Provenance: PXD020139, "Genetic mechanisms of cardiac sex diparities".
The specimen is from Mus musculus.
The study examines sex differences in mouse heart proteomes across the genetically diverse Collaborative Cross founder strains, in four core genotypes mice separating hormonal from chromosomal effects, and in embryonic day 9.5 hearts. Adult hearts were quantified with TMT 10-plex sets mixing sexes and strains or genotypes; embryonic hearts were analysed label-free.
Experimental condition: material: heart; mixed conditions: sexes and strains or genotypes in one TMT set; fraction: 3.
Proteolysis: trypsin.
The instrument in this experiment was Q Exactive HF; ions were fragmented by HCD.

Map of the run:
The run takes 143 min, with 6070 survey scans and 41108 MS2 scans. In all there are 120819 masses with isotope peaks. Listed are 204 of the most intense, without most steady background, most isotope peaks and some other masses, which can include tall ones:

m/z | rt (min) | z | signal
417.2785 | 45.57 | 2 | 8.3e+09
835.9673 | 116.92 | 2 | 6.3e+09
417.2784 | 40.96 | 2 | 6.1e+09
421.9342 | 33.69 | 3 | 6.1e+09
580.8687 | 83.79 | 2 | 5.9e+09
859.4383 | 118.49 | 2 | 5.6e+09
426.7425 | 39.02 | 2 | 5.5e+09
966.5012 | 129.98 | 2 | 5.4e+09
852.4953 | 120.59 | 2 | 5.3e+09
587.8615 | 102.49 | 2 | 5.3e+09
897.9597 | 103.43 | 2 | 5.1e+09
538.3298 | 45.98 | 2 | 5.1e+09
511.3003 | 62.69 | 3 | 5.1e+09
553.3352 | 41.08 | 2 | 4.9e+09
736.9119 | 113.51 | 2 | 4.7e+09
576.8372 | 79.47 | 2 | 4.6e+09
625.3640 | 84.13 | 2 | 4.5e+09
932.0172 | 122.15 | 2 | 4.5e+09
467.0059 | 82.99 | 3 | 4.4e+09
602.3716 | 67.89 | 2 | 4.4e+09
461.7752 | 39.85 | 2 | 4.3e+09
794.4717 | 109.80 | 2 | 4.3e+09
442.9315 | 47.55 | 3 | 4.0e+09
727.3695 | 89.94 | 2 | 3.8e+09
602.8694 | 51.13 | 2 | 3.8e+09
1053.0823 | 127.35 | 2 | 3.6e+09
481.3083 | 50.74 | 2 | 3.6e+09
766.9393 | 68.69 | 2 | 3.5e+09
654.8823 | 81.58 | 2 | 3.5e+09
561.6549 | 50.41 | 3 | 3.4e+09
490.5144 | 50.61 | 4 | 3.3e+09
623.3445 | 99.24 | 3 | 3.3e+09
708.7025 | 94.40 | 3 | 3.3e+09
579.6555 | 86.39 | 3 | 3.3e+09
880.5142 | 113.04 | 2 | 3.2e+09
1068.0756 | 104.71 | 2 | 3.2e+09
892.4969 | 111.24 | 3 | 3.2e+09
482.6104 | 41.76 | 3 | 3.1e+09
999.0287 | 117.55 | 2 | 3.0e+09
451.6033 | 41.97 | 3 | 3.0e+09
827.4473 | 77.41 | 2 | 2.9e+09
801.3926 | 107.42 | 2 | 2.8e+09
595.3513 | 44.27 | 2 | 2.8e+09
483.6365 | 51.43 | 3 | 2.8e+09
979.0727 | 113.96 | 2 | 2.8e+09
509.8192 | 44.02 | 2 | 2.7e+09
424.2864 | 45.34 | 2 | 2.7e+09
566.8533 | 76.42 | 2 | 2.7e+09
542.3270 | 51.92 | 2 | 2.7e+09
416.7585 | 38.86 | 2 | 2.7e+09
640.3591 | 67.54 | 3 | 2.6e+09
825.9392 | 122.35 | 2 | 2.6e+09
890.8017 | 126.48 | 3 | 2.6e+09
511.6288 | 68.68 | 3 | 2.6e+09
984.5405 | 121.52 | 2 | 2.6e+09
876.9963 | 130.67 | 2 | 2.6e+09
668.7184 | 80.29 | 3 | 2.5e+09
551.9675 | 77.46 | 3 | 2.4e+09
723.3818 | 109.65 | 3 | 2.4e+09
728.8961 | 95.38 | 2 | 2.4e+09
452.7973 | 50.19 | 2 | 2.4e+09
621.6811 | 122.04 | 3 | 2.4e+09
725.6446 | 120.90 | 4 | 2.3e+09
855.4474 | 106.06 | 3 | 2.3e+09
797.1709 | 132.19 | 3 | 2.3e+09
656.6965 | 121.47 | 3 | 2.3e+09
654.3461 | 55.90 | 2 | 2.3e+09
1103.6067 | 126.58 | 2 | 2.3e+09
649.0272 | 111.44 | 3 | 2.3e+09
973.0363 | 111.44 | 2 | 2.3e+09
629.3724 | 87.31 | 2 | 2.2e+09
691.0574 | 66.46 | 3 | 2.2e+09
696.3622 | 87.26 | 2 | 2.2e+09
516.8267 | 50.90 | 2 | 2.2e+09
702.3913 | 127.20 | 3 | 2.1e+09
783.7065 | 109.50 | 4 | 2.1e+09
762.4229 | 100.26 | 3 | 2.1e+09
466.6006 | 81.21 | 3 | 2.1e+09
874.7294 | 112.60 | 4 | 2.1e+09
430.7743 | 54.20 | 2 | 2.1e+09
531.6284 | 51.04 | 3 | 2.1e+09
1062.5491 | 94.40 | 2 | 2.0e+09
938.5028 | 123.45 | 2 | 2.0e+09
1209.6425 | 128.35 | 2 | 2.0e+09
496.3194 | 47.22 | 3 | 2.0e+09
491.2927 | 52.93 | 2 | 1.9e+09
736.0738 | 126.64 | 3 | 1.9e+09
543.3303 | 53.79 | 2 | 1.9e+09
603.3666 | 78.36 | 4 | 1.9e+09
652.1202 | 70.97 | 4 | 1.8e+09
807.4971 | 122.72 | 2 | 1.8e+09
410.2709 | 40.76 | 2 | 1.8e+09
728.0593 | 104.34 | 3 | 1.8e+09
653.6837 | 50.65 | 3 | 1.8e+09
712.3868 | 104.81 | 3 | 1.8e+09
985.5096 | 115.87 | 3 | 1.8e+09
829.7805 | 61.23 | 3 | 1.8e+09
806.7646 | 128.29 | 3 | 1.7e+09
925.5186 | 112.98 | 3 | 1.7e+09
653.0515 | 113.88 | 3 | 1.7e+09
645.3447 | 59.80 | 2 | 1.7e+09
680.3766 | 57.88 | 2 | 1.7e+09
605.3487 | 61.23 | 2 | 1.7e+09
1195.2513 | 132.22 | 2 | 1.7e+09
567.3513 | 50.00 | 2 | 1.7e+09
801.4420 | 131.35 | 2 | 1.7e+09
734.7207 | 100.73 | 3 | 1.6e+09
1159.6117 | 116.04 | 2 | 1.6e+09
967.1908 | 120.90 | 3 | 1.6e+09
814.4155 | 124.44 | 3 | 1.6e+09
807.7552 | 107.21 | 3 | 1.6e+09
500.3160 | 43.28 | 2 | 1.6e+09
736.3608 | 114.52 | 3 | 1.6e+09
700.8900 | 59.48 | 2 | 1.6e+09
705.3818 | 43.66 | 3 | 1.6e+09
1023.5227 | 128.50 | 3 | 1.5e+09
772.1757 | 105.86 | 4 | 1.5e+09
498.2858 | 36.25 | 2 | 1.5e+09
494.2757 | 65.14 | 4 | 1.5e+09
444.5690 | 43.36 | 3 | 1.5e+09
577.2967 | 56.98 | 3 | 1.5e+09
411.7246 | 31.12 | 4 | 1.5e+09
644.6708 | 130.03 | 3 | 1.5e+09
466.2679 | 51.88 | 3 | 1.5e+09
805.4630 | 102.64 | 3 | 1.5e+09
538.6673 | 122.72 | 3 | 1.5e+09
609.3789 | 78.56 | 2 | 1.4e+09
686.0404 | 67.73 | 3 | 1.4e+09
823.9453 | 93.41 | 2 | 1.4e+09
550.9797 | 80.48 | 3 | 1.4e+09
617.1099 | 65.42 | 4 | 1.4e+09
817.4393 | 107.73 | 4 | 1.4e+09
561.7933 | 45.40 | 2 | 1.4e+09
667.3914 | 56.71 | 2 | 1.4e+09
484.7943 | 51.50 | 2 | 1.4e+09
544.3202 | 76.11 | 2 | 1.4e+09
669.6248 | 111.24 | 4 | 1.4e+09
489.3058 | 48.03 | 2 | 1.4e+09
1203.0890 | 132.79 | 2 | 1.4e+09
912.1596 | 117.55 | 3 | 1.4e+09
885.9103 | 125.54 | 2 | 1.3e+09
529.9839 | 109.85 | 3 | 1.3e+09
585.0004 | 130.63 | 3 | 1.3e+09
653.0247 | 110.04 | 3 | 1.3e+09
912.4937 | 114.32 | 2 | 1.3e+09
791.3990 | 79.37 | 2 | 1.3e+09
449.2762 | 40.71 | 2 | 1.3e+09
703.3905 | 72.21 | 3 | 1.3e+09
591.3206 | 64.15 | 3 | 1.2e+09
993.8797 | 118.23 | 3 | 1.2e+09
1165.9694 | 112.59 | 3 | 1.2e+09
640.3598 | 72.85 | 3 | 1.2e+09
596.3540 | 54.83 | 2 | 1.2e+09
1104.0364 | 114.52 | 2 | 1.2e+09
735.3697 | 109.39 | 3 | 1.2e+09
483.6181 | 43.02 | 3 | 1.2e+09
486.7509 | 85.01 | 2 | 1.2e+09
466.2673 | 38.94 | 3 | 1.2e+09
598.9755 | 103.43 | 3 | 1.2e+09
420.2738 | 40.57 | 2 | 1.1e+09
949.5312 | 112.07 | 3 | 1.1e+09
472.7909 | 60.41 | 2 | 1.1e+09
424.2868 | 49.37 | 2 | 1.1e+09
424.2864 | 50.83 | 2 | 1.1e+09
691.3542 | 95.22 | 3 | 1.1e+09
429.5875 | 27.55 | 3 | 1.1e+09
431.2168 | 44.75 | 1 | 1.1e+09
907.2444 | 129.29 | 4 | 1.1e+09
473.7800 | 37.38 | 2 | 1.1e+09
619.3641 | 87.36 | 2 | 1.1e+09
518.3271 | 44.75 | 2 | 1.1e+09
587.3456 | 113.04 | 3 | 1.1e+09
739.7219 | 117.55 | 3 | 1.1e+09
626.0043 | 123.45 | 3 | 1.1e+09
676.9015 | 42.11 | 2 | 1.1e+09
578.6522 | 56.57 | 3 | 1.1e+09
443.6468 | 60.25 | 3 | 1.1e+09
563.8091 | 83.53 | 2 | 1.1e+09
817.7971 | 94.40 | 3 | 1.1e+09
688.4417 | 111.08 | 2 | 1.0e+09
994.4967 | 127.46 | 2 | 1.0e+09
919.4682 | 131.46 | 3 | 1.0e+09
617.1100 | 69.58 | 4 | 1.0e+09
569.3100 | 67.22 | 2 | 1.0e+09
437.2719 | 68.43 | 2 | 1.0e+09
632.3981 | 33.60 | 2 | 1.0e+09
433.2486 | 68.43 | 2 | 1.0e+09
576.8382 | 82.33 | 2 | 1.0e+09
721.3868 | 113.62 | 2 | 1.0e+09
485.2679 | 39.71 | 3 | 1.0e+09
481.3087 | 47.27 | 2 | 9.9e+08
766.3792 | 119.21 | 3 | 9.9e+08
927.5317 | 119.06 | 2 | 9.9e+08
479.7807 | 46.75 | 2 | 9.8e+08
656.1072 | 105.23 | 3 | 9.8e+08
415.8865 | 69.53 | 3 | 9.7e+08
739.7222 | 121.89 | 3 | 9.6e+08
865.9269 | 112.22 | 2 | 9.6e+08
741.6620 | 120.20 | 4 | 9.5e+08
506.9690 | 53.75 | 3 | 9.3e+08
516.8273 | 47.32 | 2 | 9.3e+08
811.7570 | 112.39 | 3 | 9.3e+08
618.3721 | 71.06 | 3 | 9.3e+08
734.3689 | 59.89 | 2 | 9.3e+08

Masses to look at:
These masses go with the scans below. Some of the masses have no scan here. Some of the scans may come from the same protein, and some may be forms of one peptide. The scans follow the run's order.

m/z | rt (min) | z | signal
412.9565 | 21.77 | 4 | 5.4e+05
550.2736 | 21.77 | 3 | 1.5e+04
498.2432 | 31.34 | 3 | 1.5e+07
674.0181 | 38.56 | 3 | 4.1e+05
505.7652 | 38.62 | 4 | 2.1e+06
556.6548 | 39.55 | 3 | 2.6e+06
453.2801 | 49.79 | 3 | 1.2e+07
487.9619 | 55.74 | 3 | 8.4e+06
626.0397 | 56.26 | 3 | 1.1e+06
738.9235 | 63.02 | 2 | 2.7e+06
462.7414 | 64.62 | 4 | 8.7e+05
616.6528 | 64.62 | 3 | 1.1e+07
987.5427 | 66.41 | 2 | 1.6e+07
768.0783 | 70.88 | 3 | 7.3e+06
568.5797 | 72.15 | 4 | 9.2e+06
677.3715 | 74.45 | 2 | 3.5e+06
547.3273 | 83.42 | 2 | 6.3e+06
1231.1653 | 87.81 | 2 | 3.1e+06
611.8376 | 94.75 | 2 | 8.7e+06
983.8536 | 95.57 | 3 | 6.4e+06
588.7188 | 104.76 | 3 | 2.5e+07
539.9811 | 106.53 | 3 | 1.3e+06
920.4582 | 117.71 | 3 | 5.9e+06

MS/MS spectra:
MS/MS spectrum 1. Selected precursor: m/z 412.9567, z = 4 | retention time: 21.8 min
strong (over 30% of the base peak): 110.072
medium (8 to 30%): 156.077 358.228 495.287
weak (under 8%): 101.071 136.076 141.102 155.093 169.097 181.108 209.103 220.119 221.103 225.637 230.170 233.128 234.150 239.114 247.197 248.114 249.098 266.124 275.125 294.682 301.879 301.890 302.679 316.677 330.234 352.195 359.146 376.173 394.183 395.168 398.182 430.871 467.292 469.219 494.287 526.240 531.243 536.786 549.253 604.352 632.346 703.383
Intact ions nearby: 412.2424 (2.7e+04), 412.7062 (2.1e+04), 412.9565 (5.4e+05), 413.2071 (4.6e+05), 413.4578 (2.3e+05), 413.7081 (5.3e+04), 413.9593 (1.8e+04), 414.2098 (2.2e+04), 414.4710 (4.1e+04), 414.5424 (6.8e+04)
Candidates: {"(tmt)-QHHAPYHQQHH": "secure"}
Fragment assignments:
m/z 156.077: y(1) +H
m/z 549.253: y(4) +QQH
m/z 358.228: b(1) +(tmt)-Q
m/z 495.287: b(2) +H
m/z 632.346: b(3) +H
m/z 316.677: b(3)++
m/z 703.383: b(4) +A
m/z 352.195: b(4)++
m/z 275.125: y(2)-H2O
m/z 531.243: y(4)-H2O
m/z 330.234: a(1)
m/z 467.292: a(2)
m/z 604.352: a(3)
m/z 141.102: int AP-CO
m/z 169.097: int AP
m/z 181.108: int HA-CO
m/z 209.103: int HA
m/z 266.124: int HQ
m/z 394.183: int HQQ
m/z 398.182: int PYH
m/z 469.219: int HAPY
m/z 526.240: int PYHQ
m/z 101.071: Imm-Q
m/z 110.072: Imm-H
m/z 136.076: Imm-Y
m/z 230.170: intact tag

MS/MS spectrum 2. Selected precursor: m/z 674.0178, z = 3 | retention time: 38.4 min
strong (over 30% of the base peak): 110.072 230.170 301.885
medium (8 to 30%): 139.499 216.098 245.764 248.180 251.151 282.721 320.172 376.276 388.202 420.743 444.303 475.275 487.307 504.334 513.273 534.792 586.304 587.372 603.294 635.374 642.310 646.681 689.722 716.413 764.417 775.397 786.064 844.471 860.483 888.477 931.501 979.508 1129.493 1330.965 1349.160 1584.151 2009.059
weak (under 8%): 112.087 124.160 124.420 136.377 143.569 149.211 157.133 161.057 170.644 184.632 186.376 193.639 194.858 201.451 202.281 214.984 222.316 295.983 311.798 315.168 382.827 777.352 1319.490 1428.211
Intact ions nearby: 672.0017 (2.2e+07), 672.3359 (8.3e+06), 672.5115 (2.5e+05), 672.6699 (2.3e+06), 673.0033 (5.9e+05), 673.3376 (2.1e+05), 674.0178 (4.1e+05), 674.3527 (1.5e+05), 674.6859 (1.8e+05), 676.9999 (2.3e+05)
Candidates: {"(tmt)-RMEELH(ox)SQEMQK(tmt)": "probable", "(tmt)-RMEELHSQEM(ox)QK(tmt)": "outside chance"}
The peaks do not settle the modification site.
Fragment assignments for the first candidate:
m/z 376.276: y(1) +K(tmt)
m/z 504.334: y(2) +Q
m/z 635.374: y(3) +M
m/z 764.417: y(4) +E
m/z 979.508: y(6) +SQ
m/z 193.639: b(1)++ +(tmt)-R
m/z 775.397: b(4) +MEE
m/z 388.202: b(4)++
m/z 888.477: b(5) +L
m/z 487.307: y(2)-NH3
m/z 315.168: b(3)-NH3++
m/z 860.483: a(5)
m/z 110.072: Imm-H
m/z 112.087: Imm-R-NH3
m/z 230.170: intact tag

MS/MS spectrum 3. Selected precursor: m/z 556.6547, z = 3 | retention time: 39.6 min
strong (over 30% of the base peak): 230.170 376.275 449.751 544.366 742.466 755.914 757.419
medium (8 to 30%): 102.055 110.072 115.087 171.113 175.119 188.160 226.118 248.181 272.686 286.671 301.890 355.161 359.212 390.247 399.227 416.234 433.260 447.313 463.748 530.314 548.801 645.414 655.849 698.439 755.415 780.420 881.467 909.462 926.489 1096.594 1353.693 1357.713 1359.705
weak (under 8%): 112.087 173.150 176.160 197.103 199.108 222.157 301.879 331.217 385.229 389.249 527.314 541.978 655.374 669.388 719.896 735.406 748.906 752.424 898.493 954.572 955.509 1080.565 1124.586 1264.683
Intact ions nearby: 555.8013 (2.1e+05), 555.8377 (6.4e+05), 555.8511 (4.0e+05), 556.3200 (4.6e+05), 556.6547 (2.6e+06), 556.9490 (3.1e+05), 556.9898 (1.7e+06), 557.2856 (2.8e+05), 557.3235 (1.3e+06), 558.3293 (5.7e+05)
Candidates: {"(tmt)-EGRPQEPTPAK(tmt)": "secure"}
Fragment assignments:
m/z 376.275: y(1) +K(tmt)
m/z 447.313: y(2) +A
m/z 544.366: y(3) +P
m/z 272.686: y(3)++
m/z 645.414: y(4) +T
m/z 742.466: y(5) +P
m/z 655.374: y(10)++
m/z 359.212: b(1) +(tmt)-E
m/z 416.234: b(2) +G
m/z 286.671: b(3)++ +R
m/z 669.388: b(4) +P
m/z 399.227: b(5)++ +Q
m/z 926.489: b(6) +E
m/z 463.748: b(6)++
m/z 1124.586: b(8) +PT
m/z 780.420: b(5)-NH3
m/z 909.462: b(6)-NH3
m/z 331.217: a(1)
m/z 898.493: a(6)
m/z 1096.594: a(8)
m/z 355.161: int PQE
m/z 102.055: Imm-E
m/z 112.087: Imm-R-NH3
m/z 230.170: intact tag

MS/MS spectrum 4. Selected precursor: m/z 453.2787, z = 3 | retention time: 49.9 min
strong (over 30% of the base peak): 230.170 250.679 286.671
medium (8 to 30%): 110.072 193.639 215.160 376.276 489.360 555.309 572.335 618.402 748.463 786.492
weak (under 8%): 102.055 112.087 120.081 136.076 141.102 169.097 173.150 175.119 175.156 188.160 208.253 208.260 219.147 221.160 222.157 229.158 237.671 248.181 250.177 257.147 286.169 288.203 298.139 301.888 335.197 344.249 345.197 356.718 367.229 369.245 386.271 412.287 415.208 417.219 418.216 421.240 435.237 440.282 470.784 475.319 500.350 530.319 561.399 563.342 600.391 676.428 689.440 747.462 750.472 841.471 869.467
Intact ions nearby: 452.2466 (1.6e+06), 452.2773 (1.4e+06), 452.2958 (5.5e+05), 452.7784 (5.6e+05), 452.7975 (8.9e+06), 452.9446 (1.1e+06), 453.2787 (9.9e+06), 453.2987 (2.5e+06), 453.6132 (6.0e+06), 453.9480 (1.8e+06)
Candidates: {"(tmt)-RADPAELK(tmt)": "secure"}
Fragment assignments:
m/z 376.276: y(1) +K(tmt)
m/z 489.360: y(2) +L
m/z 618.402: y(3) +E
m/z 689.440: y(4) +A
m/z 786.492: y(5) +P
m/z 386.271: b(1) +(tmt)-R
m/z 193.639: b(1)++
m/z 229.158: b(2)++ +A
m/z 572.335: b(3) +D
m/z 286.671: b(3)++
m/z 335.197: b(4)++ +P
m/z 869.467: b(6) +AE
m/z 435.237: b(6)++
m/z 600.391: y(3)-H2O
m/z 440.282: b(2)-NH3
m/z 555.309: b(3)-NH3
m/z 841.471: a(6)
m/z 141.102: int PA-CO
m/z 169.097: int PA
m/z 298.139: int PAE
m/z 102.055: Imm-E
m/z 112.087: Imm-R-NH3
m/z 230.170: intact tag

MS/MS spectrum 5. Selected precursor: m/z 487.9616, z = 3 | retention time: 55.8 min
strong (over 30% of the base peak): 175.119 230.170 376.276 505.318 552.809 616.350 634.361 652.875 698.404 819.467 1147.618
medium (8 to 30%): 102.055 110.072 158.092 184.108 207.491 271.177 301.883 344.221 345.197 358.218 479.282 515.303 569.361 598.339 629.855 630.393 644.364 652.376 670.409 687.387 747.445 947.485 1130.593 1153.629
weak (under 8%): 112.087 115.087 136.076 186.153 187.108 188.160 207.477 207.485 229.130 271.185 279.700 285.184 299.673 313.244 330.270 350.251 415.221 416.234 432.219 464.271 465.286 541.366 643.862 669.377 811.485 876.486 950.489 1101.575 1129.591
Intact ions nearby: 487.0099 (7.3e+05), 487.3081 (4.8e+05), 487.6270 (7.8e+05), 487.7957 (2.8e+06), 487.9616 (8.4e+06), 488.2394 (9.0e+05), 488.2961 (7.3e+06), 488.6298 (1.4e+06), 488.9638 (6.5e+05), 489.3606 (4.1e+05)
Candidates: {"(tmt)-LRSELEEK(tmt)": "secure"}
Fragment assignments:
m/z 376.276: y(1) +K(tmt)
m/z 505.318: y(2) +E
m/z 634.361: y(3) +E
m/z 747.445: y(4) +L
m/z 876.486: y(5) +E
m/z 358.218: b(4)++
m/z 479.282: b(6)++ +LE
m/z 616.350: y(3)-H2O
m/z 569.361: b(3)-NH3
m/z 285.184: b(3)-NH3++
m/z 698.404: b(4)-NH3
m/z 811.485: b(5)-NH3
m/z 102.055: Imm-E
m/z 112.087: Imm-R-NH3
m/z 230.170: intact tag

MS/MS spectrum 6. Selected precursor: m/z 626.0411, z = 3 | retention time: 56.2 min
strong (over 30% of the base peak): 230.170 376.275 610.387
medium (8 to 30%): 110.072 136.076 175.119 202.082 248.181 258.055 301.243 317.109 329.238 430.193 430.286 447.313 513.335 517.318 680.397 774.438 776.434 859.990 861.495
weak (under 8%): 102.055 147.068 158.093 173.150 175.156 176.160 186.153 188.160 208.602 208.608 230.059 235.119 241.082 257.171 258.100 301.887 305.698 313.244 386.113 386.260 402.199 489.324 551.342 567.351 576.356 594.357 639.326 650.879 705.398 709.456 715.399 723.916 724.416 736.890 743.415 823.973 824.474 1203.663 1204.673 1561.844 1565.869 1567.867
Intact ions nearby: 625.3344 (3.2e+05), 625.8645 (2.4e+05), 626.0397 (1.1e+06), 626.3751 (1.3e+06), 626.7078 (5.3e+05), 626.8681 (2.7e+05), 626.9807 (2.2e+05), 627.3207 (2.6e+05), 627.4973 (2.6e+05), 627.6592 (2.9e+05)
Candidates: {"(tmt)-VTSPEK(tmt)AEEAK(tmt)": "secure"}
Fragment assignments:
m/z 376.275: y(1) +K(tmt)
m/z 447.313: y(2) +A
m/z 576.356: y(3) +E
m/z 705.398: y(4) +E
m/z 776.434: y(5) +A
m/z 567.351: y(6)++ +K(tmt)
m/z 680.397: y(8)++ +PE
m/z 723.916: y(9)++ +S
m/z 774.438: y(10)++ +T
m/z 329.238: b(1) +(tmt)-V
m/z 430.286: b(2) +T
m/z 517.318: b(3) +S
m/z 743.415: b(5) +PE
m/z 650.879: b(8)++ +K(tmt)AE
m/z 715.399: b(9)++ +E
m/z 301.243: a(1)
m/z 489.324: a(3)
m/z 102.055: Imm-E
m/z 230.170: intact tag
m/z 724.416: y(9)++ isotope

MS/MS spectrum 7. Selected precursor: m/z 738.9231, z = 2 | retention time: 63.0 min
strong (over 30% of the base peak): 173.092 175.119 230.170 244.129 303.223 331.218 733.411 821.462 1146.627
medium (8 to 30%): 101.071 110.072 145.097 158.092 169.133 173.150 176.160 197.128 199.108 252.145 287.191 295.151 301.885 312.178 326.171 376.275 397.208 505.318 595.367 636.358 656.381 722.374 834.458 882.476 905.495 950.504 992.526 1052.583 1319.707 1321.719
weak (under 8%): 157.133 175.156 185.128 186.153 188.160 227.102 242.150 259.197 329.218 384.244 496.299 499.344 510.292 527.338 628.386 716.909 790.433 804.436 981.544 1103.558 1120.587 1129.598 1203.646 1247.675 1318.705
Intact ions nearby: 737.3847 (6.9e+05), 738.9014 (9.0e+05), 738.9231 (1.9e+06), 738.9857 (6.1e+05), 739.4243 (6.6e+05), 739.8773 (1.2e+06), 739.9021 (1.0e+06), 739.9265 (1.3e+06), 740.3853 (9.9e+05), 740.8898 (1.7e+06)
Candidates: {"(tmt)-TPVEPEVAIHR": "secure"}
Fragment assignments:
m/z 175.119: y(1) +R
m/z 312.178: y(2) +H
m/z 496.299: y(4) +AI
m/z 595.367: y(5) +V
m/z 821.462: y(7) +PE
m/z 950.504: y(8) +E
m/z 1146.627: y(10) +PV
m/z 331.218: b(1) +(tmt)-T
m/z 527.338: b(3) +PV
m/z 656.381: b(4) +E
m/z 882.476: b(6) +PE
m/z 981.544: b(7) +V
m/z 1052.583: b(8) +A
m/z 158.092: y(1)-NH3
m/z 295.151: y(2)-NH3
m/z 804.436: y(7)-NH3
m/z 1129.598: y(10)-NH3
m/z 303.223: a(1)
m/z 499.344: a(3)
m/z 628.386: a(4)
m/z 326.171: int PVE
m/z 397.208: int PEVA
m/z 510.292: int PEVAI
m/z 110.072: Imm-H
m/z 230.170: intact tag

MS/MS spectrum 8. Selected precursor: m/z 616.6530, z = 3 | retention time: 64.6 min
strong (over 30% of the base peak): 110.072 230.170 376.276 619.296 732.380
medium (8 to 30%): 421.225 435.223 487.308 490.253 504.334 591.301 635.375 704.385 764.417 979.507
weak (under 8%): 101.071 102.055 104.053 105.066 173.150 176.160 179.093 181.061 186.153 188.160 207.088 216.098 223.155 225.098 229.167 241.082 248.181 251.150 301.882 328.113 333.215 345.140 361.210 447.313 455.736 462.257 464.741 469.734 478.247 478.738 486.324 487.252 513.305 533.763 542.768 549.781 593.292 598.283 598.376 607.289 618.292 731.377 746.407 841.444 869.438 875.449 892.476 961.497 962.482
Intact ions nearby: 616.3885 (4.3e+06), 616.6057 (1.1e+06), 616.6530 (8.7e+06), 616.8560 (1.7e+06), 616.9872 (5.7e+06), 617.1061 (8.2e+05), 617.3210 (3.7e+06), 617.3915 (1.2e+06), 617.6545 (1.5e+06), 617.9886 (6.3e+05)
Relative to scan 2, this peptide measures about 172.09 Da lighter. Shared peaks include scan 2's y(1), y(2), y(3), y(4) and y(6).
Candidates: {"(tmt)-MEELHSQEMQK(tmt)": "secure"}
Fragment assignments:
m/z 376.276: y(1) +K(tmt)
m/z 504.334: y(2) +Q
m/z 635.375: y(3) +M
m/z 764.417: y(4) +E
m/z 892.476: y(5) +Q
m/z 979.507: y(6) +S
m/z 361.210: b(1) +(tmt)-M
m/z 490.253: b(2) +E
m/z 619.296: b(3) +E
m/z 732.380: b(4) +L
m/z 869.438: b(5) +H
m/z 435.223: b(5)++
m/z 478.738: b(6)++ +S
m/z 542.768: b(7)++ +Q
m/z 607.289: b(8)++ +E
m/z 486.324: y(2)-H2O
m/z 487.308: y(2)-NH3
m/z 746.407: y(4)-H2O
m/z 875.449: y(5)-NH3
m/z 961.497: y(6)-H2O
m/z 962.482: y(6)-NH3
m/z 549.781: y(7)-H2O++
m/z 469.734: b(6)-H2O++
m/z 533.763: b(7)-H2O++
m/z 598.283: b(8)-H2O++
m/z 333.215: a(1)
m/z 462.257: a(2)
m/z 591.301: a(3)
m/z 704.385: a(4)
m/z 841.444: a(5)
m/z 207.088: int HS-H2O
m/z 216.098: int SQ
m/z 223.155: int LH-CO
m/z 225.098: int HS
m/z 251.150: int LH
m/z 345.140: int SQE
m/z 101.071: Imm-Q
m/z 102.055: Imm-E
m/z 104.053: Imm-M
m/z 110.072: Imm-H
m/z 230.170: intact tag

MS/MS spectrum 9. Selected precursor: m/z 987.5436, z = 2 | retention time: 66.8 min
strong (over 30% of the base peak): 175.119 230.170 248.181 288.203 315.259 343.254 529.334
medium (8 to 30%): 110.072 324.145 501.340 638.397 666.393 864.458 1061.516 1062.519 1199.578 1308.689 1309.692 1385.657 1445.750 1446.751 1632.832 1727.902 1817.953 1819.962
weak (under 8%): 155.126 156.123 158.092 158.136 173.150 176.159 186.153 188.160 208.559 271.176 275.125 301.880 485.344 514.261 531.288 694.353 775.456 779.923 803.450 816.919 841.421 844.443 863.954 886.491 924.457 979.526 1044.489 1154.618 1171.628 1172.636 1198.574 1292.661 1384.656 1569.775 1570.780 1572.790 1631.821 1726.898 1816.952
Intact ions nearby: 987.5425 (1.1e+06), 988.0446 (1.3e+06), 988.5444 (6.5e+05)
Candidates: none found

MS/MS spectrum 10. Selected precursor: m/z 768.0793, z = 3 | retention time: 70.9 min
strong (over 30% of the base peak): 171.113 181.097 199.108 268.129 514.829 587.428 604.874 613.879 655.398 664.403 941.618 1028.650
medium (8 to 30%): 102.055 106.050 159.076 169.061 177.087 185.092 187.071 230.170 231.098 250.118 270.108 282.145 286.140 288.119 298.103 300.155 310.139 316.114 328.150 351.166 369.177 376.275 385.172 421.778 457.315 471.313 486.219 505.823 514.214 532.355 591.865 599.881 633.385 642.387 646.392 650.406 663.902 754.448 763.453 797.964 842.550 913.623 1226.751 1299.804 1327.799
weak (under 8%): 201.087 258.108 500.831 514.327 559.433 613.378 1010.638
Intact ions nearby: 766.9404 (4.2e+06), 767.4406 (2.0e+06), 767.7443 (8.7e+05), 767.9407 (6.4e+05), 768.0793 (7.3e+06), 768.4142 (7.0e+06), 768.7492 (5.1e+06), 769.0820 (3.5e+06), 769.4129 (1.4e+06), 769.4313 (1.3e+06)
Candidates: {"(tmt)-K(tmt)PASVSPTTPTSPTEGEAS": "secure"}
Fragment assignments:
m/z 106.050: y(1) +S
m/z 177.087: y(2) +A
m/z 587.428: b(1) +(tmt)-K(tmt)
m/z 842.550: b(4) +PAS
m/z 421.778: b(4)++
m/z 941.618: b(5) +V
m/z 471.313: b(5)++
m/z 1028.650: b(6) +S
m/z 514.829: b(6)++
m/z 1226.751: b(8) +PT
m/z 613.879: b(8)++
m/z 1327.799: b(9) +T
m/z 664.403: b(9)++
m/z 763.453: b(11)++ +PT
m/z 159.076: y(2)-H2O
m/z 288.119: y(3)-H2O
m/z 1010.638: b(6)-H2O
m/z 505.823: b(6)-H2O++
m/z 604.874: b(8)-H2O++
m/z 655.398: b(9)-H2O++
m/z 754.448: b(11)-H2O++
m/z 797.964: b(12)-H2O++
m/z 559.433: a(1)
m/z 913.623: a(5)
m/z 1299.804: a(9)
m/z 169.061: int EG-H2O
m/z 171.113: int PT-CO
m/z 181.097: int PT-H2O
m/z 185.092: int SP
m/z 187.071: int EG
m/z 199.108: int PT
m/z 201.087: int EA
m/z 231.098: int TE
m/z 258.108: int GEA
m/z 268.129: int SPT-H2O
m/z 282.145: int PTT-H2O
m/z 286.140: int SPT
m/z 298.103: int EGE-H2O
m/z 300.155: int PTT
m/z 310.139: int PTE-H2O
m/z 316.114: int EGE
m/z 328.150: int PTE
m/z 385.172: int PTEG
m/z 514.214: int PTEGE
m/z 102.055: Imm-E
m/z 230.170: intact tag

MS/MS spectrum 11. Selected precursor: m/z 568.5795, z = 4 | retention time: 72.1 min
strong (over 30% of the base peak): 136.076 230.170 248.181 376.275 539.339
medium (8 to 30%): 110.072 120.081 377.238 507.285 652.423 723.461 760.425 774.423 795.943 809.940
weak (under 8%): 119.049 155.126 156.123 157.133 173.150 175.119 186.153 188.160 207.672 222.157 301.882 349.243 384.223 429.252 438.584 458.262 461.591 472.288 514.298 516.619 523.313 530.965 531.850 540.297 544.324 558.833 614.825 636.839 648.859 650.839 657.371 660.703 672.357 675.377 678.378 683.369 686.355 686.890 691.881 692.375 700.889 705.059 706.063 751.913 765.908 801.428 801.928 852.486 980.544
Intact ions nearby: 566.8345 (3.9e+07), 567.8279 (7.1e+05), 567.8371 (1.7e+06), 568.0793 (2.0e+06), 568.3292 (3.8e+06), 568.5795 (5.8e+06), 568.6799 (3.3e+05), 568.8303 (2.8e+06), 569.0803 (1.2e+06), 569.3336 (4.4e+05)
Candidates: no confident match

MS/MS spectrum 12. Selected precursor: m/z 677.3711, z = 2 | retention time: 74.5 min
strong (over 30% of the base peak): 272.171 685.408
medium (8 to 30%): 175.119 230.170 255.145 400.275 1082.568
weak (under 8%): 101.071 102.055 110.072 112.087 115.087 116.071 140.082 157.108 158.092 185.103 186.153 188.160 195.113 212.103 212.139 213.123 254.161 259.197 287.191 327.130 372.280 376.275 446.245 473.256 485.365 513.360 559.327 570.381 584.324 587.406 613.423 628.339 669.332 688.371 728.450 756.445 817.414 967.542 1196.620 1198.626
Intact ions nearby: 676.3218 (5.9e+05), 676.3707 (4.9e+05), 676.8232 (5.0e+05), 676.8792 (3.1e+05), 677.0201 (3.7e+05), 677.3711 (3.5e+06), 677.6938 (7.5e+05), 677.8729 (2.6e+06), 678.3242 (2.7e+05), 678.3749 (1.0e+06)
Candidates: {"(tmt)-GLLGDAPNDPR": "secure"}
Fragment assignments:
m/z 175.119: y(1) +R
m/z 272.171: y(2) +P
m/z 669.332: y(6)
m/z 287.191: b(1) +(tmt)-G
m/z 400.275: b(2) +L
m/z 513.360: b(3) +L
m/z 570.381: b(4) +G
m/z 685.408: b(5) +D
m/z 756.445: b(6) +A
m/z 967.542: b(8) +PN
m/z 1082.568: b(9) +D
m/z 157.108: y(1)-H2O
m/z 158.092: y(1)-NH3
m/z 254.161: y(2)-H2O
m/z 255.145: y(2)-NH3
m/z 259.197: a(1)
m/z 372.280: a(2)
m/z 485.365: a(3)
m/z 728.450: a(6)
m/z 212.103: int PN
m/z 327.130: int PND
m/z 112.087: Imm-R-NH3
m/z 230.170: intact tag

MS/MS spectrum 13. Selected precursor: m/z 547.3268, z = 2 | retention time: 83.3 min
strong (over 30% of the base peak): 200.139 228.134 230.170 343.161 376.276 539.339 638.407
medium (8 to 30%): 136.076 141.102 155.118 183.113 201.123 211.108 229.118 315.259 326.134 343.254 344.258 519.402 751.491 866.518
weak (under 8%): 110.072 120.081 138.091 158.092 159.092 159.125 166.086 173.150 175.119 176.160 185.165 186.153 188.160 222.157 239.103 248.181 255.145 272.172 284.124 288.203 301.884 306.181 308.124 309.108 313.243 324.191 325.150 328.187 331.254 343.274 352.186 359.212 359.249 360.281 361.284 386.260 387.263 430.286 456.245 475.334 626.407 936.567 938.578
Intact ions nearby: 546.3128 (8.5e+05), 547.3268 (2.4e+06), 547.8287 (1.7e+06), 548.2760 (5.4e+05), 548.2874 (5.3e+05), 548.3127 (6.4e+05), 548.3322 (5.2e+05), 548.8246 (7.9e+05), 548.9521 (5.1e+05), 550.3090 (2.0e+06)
Candidates: {"NIDLVYK(tmt)": "secure"}
Fragment assignments:
m/z 376.276: y(1) +K(tmt)
m/z 539.339: y(2) +Y
m/z 638.407: y(3) +V
m/z 751.491: y(4) +L
m/z 866.518: y(5) +D
m/z 228.134: b(2) +NI
m/z 343.161: b(3) +D
m/z 456.245: b(4) +L
m/z 359.249: y(1)-NH3
m/z 211.108: b(2)-NH3
m/z 325.150: b(3)-H2O
m/z 326.134: b(3)-NH3
m/z 200.139: a(2)
m/z 201.123: int ID-CO
m/z 229.118: int ID
m/z 328.187: int DLV
m/z 136.076: Imm-Y
m/z 230.170: intact tag

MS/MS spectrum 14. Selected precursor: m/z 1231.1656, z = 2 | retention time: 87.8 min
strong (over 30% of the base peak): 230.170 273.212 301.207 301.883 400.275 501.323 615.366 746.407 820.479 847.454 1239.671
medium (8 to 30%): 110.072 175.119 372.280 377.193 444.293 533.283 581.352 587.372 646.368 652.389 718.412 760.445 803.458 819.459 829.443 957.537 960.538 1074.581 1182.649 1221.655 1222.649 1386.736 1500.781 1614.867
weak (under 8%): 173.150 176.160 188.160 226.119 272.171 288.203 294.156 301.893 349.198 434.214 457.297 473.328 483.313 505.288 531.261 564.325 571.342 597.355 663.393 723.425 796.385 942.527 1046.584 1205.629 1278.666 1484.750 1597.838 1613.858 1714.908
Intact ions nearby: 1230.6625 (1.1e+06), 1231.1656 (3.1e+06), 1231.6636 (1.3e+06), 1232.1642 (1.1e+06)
Candidates: {"(tmt)-AVTNMTLNFGPQHPAAHGVLR with an M+1 precursor": "secure"}
Fragment assignments:
m/z 175.119: y(1) +R
m/z 288.203: y(2) +L
m/z 444.293: y(4) +GV
m/z 581.352: y(5) +H
m/z 652.389: y(6) +A
m/z 723.425: y(7) +A
m/z 820.479: y(8) +P
m/z 957.537: y(9) +H
m/z 1182.649: y(11) +PQ
m/z 1239.671: y(12) +G
m/z 1386.736: y(13) +F
m/z 1500.781: y(14) +N
m/z 1613.858: y(15) +L
m/z 1714.908: y(16) +T
m/z 301.207: b(1) +(tmt)-A
m/z 400.275: b(2) +V
m/z 501.323: b(3) +T
m/z 615.366: b(4) +N
m/z 746.407: b(5) +M
m/z 847.454: b(6) +T
m/z 960.538: b(7) +L
m/z 1074.581: b(8) +N
m/z 1221.655: b(9) +F
m/z 1278.666: b(10) +G
m/z 564.325: y(5)-NH3
m/z 803.458: y(8)-NH3
m/z 1222.649: y(12)-NH3
m/z 483.313: b(3)-H2O
m/z 597.355: b(4)-H2O
m/z 829.443: b(6)-H2O
m/z 942.527: b(7)-H2O
m/z 273.212: a(1)
m/z 372.280: a(2)
m/z 473.328: a(3)
m/z 587.372: a(4)
m/z 718.412: a(5)
m/z 819.459: a(6)
m/z 1046.584: a(8)
m/z 226.119: int PQ
m/z 294.156: int HGV
m/z 377.193: int HPAA
m/z 434.214: int QHPA
m/z 533.283: int PAAHGV
m/z 110.072: Imm-H
m/z 230.170: intact tag
m/z 1614.867: y(15) isotope

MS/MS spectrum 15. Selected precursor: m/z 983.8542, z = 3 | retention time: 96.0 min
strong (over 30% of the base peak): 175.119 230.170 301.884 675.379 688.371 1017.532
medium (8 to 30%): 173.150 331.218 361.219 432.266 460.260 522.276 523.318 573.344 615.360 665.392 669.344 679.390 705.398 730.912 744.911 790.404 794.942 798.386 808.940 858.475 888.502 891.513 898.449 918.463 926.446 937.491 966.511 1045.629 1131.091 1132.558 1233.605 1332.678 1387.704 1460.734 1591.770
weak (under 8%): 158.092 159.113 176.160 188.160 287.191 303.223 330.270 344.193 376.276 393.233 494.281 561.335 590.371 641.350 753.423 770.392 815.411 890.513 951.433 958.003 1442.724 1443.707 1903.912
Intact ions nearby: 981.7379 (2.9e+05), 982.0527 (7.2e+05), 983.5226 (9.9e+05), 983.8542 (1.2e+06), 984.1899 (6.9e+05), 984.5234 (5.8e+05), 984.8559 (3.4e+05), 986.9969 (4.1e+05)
Candidates: not identified
Several fragments fit a peptide of similar m/z: (tmt)-TEIDK(tmt)PSQMQVTDVQDNSISVR/3 at m/z 983.52, with y(1) 175.119, y(3) 361.219, b(2) 460.260, y(5) 561.335, b(3) 573.344, y(6) 675.379, b(4) 688.371, y(7) 790.404, y(8) 918.463, y(9) 1017.532, b(5) 1045.629, y(10) 1132.558, y(11) 1233.605, y(12) 1332.678, y(13) 1460.734, y(14) 1591.770, y(17) 1903.912

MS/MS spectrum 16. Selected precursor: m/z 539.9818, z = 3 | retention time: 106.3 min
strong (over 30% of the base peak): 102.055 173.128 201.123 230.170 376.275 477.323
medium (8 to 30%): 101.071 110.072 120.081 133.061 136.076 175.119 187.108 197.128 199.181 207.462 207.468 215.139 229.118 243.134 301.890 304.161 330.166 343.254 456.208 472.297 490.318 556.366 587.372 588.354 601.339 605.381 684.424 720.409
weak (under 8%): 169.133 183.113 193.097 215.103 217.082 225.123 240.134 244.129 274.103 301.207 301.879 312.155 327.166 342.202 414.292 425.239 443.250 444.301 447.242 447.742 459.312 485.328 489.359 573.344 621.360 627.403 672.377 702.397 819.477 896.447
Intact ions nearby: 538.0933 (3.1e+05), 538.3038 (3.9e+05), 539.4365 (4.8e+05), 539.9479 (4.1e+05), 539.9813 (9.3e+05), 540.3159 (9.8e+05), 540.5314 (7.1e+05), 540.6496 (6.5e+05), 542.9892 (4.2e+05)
Candidates: {"TVELLSGVVDQTK(tmt)": "secure"}
Fragment assignments:
m/z 376.275: y(1) +K(tmt)
m/z 477.323: y(2) +T
m/z 605.381: y(3) +Q
m/z 720.409: y(4) +D
m/z 819.477: y(5) +V
m/z 201.123: b(2) +TV
m/z 330.166: b(3) +E
m/z 443.250: b(4) +L
m/z 459.312: y(2)-H2O
m/z 587.372: y(3)-H2O
m/z 702.397: y(4)-H2O
m/z 183.113: b(2)-H2O
m/z 312.155: b(3)-H2O
m/z 425.239: b(4)-H2O
m/z 173.128: a(2)
m/z 187.108: int VD-CO
m/z 215.103: int VD
m/z 215.139: int EL-CO
m/z 225.123: int EL-H2O
m/z 229.118: int VE
m/z 243.134: int EL
m/z 244.129: int SGV
m/z 342.202: int VEL
m/z 101.071: Imm-Q
m/z 102.055: Imm-E
m/z 230.170: intact tag

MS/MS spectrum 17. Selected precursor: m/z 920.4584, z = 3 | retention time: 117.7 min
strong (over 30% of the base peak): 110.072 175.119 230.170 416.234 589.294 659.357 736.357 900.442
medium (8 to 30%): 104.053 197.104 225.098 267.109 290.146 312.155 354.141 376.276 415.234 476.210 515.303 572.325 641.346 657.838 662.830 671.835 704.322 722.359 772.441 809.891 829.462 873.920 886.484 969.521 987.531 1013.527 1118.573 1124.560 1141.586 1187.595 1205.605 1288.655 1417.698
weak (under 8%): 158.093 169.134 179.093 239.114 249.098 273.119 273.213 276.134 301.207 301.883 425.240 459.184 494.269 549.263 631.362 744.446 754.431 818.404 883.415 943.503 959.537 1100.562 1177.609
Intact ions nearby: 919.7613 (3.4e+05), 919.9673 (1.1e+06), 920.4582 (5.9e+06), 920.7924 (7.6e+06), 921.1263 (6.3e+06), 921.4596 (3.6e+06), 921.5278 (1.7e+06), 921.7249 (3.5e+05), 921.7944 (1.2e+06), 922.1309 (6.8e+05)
Candidates: {"(tmt)-ADVGSIGGTMSHEFQLPVDIGEDR": "secure"}
Fragment assignments:
m/z 175.119: y(1) +R
m/z 290.146: y(2) +D
m/z 476.210: y(4) +GE
m/z 589.294: y(5) +I
m/z 704.322: y(6) +D
m/z 900.442: y(8) +PV
m/z 1013.527: y(9) +L
m/z 1141.586: y(10) +Q
m/z 1288.655: y(11) +F
m/z 1417.698: y(12) +E
m/z 301.207: b(1) +(tmt)-A
m/z 416.234: b(2) +D
m/z 515.303: b(3) +V
m/z 572.325: b(4) +G
m/z 659.357: b(5) +S
m/z 772.441: b(6) +I
m/z 829.462: b(7) +G
m/z 886.484: b(8) +G
m/z 987.531: b(9) +T
m/z 1118.573: b(10) +M
m/z 1205.605: b(11) +S
m/z 671.835: b(12)++ +H
m/z 736.357: b(13)++ +E
m/z 809.891: b(14)++ +F
m/z 873.920: b(15)++ +Q
m/z 158.093: y(1)-NH3
m/z 273.119: y(2)-NH3
m/z 459.184: y(4)-NH3
m/z 883.415: y(8)-NH3
m/z 1124.560: y(10)-NH3
m/z 641.346: b(5)-H2O
m/z 754.431: b(6)-H2O
m/z 969.521: b(9)-H2O
m/z 1100.562: b(10)-H2O
m/z 1187.595: b(11)-H2O
m/z 662.830: b(12)-H2O++
m/z 273.213: a(1)
m/z 631.362: a(5)
m/z 744.446: a(6)
m/z 959.537: a(9)
m/z 1177.609: a(11)
m/z 197.104: int SH-CO
m/z 225.098: int SH
m/z 239.114: int HE-CO
m/z 249.098: int HE-H2O
m/z 267.109: int HE
m/z 276.134: int FQ
m/z 312.155: int PVD
m/z 354.141: int SHE
m/z 425.240: int LPVD
m/z 104.053: Imm-M
m/z 110.072: Imm-H
m/z 230.170: intact tag

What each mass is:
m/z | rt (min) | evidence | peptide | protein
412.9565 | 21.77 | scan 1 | (tmt)-QHHAPYHQQHH | Sfpq
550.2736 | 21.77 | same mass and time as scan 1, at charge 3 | (tmt)-QHHAPYHQQHH | Sfpq
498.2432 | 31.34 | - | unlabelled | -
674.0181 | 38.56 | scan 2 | (tmt)-RMEELH(ox)SQEMQK(tmt) (site uncertain) | Sfpq
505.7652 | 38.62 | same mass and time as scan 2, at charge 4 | (tmt)-RMEELH(ox)SQEMQK(tmt) (site uncertain) | Sfpq
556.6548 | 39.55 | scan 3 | (tmt)-EGRPQEPTPAK(tmt) | Srrm2
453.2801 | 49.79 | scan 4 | (tmt)-RADPAELK(tmt) | Slc25a13
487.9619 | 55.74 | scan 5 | (tmt)-LRSELEEK(tmt) | Specc1l
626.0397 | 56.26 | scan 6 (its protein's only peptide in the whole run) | (tmt)-VTSPEK(tmt)AEEAK(tmt) | Arpp19 (rests on one peptide)
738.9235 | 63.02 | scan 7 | (tmt)-TPVEPEVAIHR | Rps20
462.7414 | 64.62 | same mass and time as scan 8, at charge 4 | (tmt)-MEELHSQEMQK(tmt) | Sfpq
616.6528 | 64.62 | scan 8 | (tmt)-MEELHSQEMQK(tmt) | Sfpq
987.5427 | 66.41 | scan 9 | unlabelled | -
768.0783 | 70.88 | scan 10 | (tmt)-K(tmt)PASVSPTTPTSPTEGEAS | Dync1li1
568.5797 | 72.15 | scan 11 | unlabelled | -
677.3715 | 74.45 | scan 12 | (tmt)-GLLGDAPNDPR | Cstf2 (or a close relative)
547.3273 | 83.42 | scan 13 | NIDLVYK(tmt) | Dync1li1
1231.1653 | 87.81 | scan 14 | (tmt)-AVTNMTLNFGPQHPAAHGVLR with an M+1 precursor | Ndufs2
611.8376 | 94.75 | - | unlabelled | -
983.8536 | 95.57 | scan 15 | unlabelled | -
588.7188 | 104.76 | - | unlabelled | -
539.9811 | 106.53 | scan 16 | TVELLSGVVDQTK(tmt) | Slc25a13
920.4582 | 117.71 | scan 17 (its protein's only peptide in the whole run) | (tmt)-ADVGSIGGTMSHEFQLPVDIGEDR | Pars2 (rests on one peptide)

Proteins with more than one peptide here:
- Scans 1, 2 and 8: 3 peptides of Splicing factor, proline- and glutamine-rich (Sfpq, Q8VIJ6). These scans cover residues 238-248 and 540-551 of its 699 residues.
- Scans 4 and 16: 2 peptides of Electrogenic aspartate/glutamate antiporter SLC25A13, mitochondrial (Slc25a13, Q9QXX4). These scans cover residues 11-18 and 57-69 of its 676 residues.
- Scans 10 and 13: 2 peptides of Cytoplasmic dynein 1 light intermediate chain 1 (Dync1li1, Q8R1Q8). These scans cover residues 292-298 and 505-523 of its 523 residues.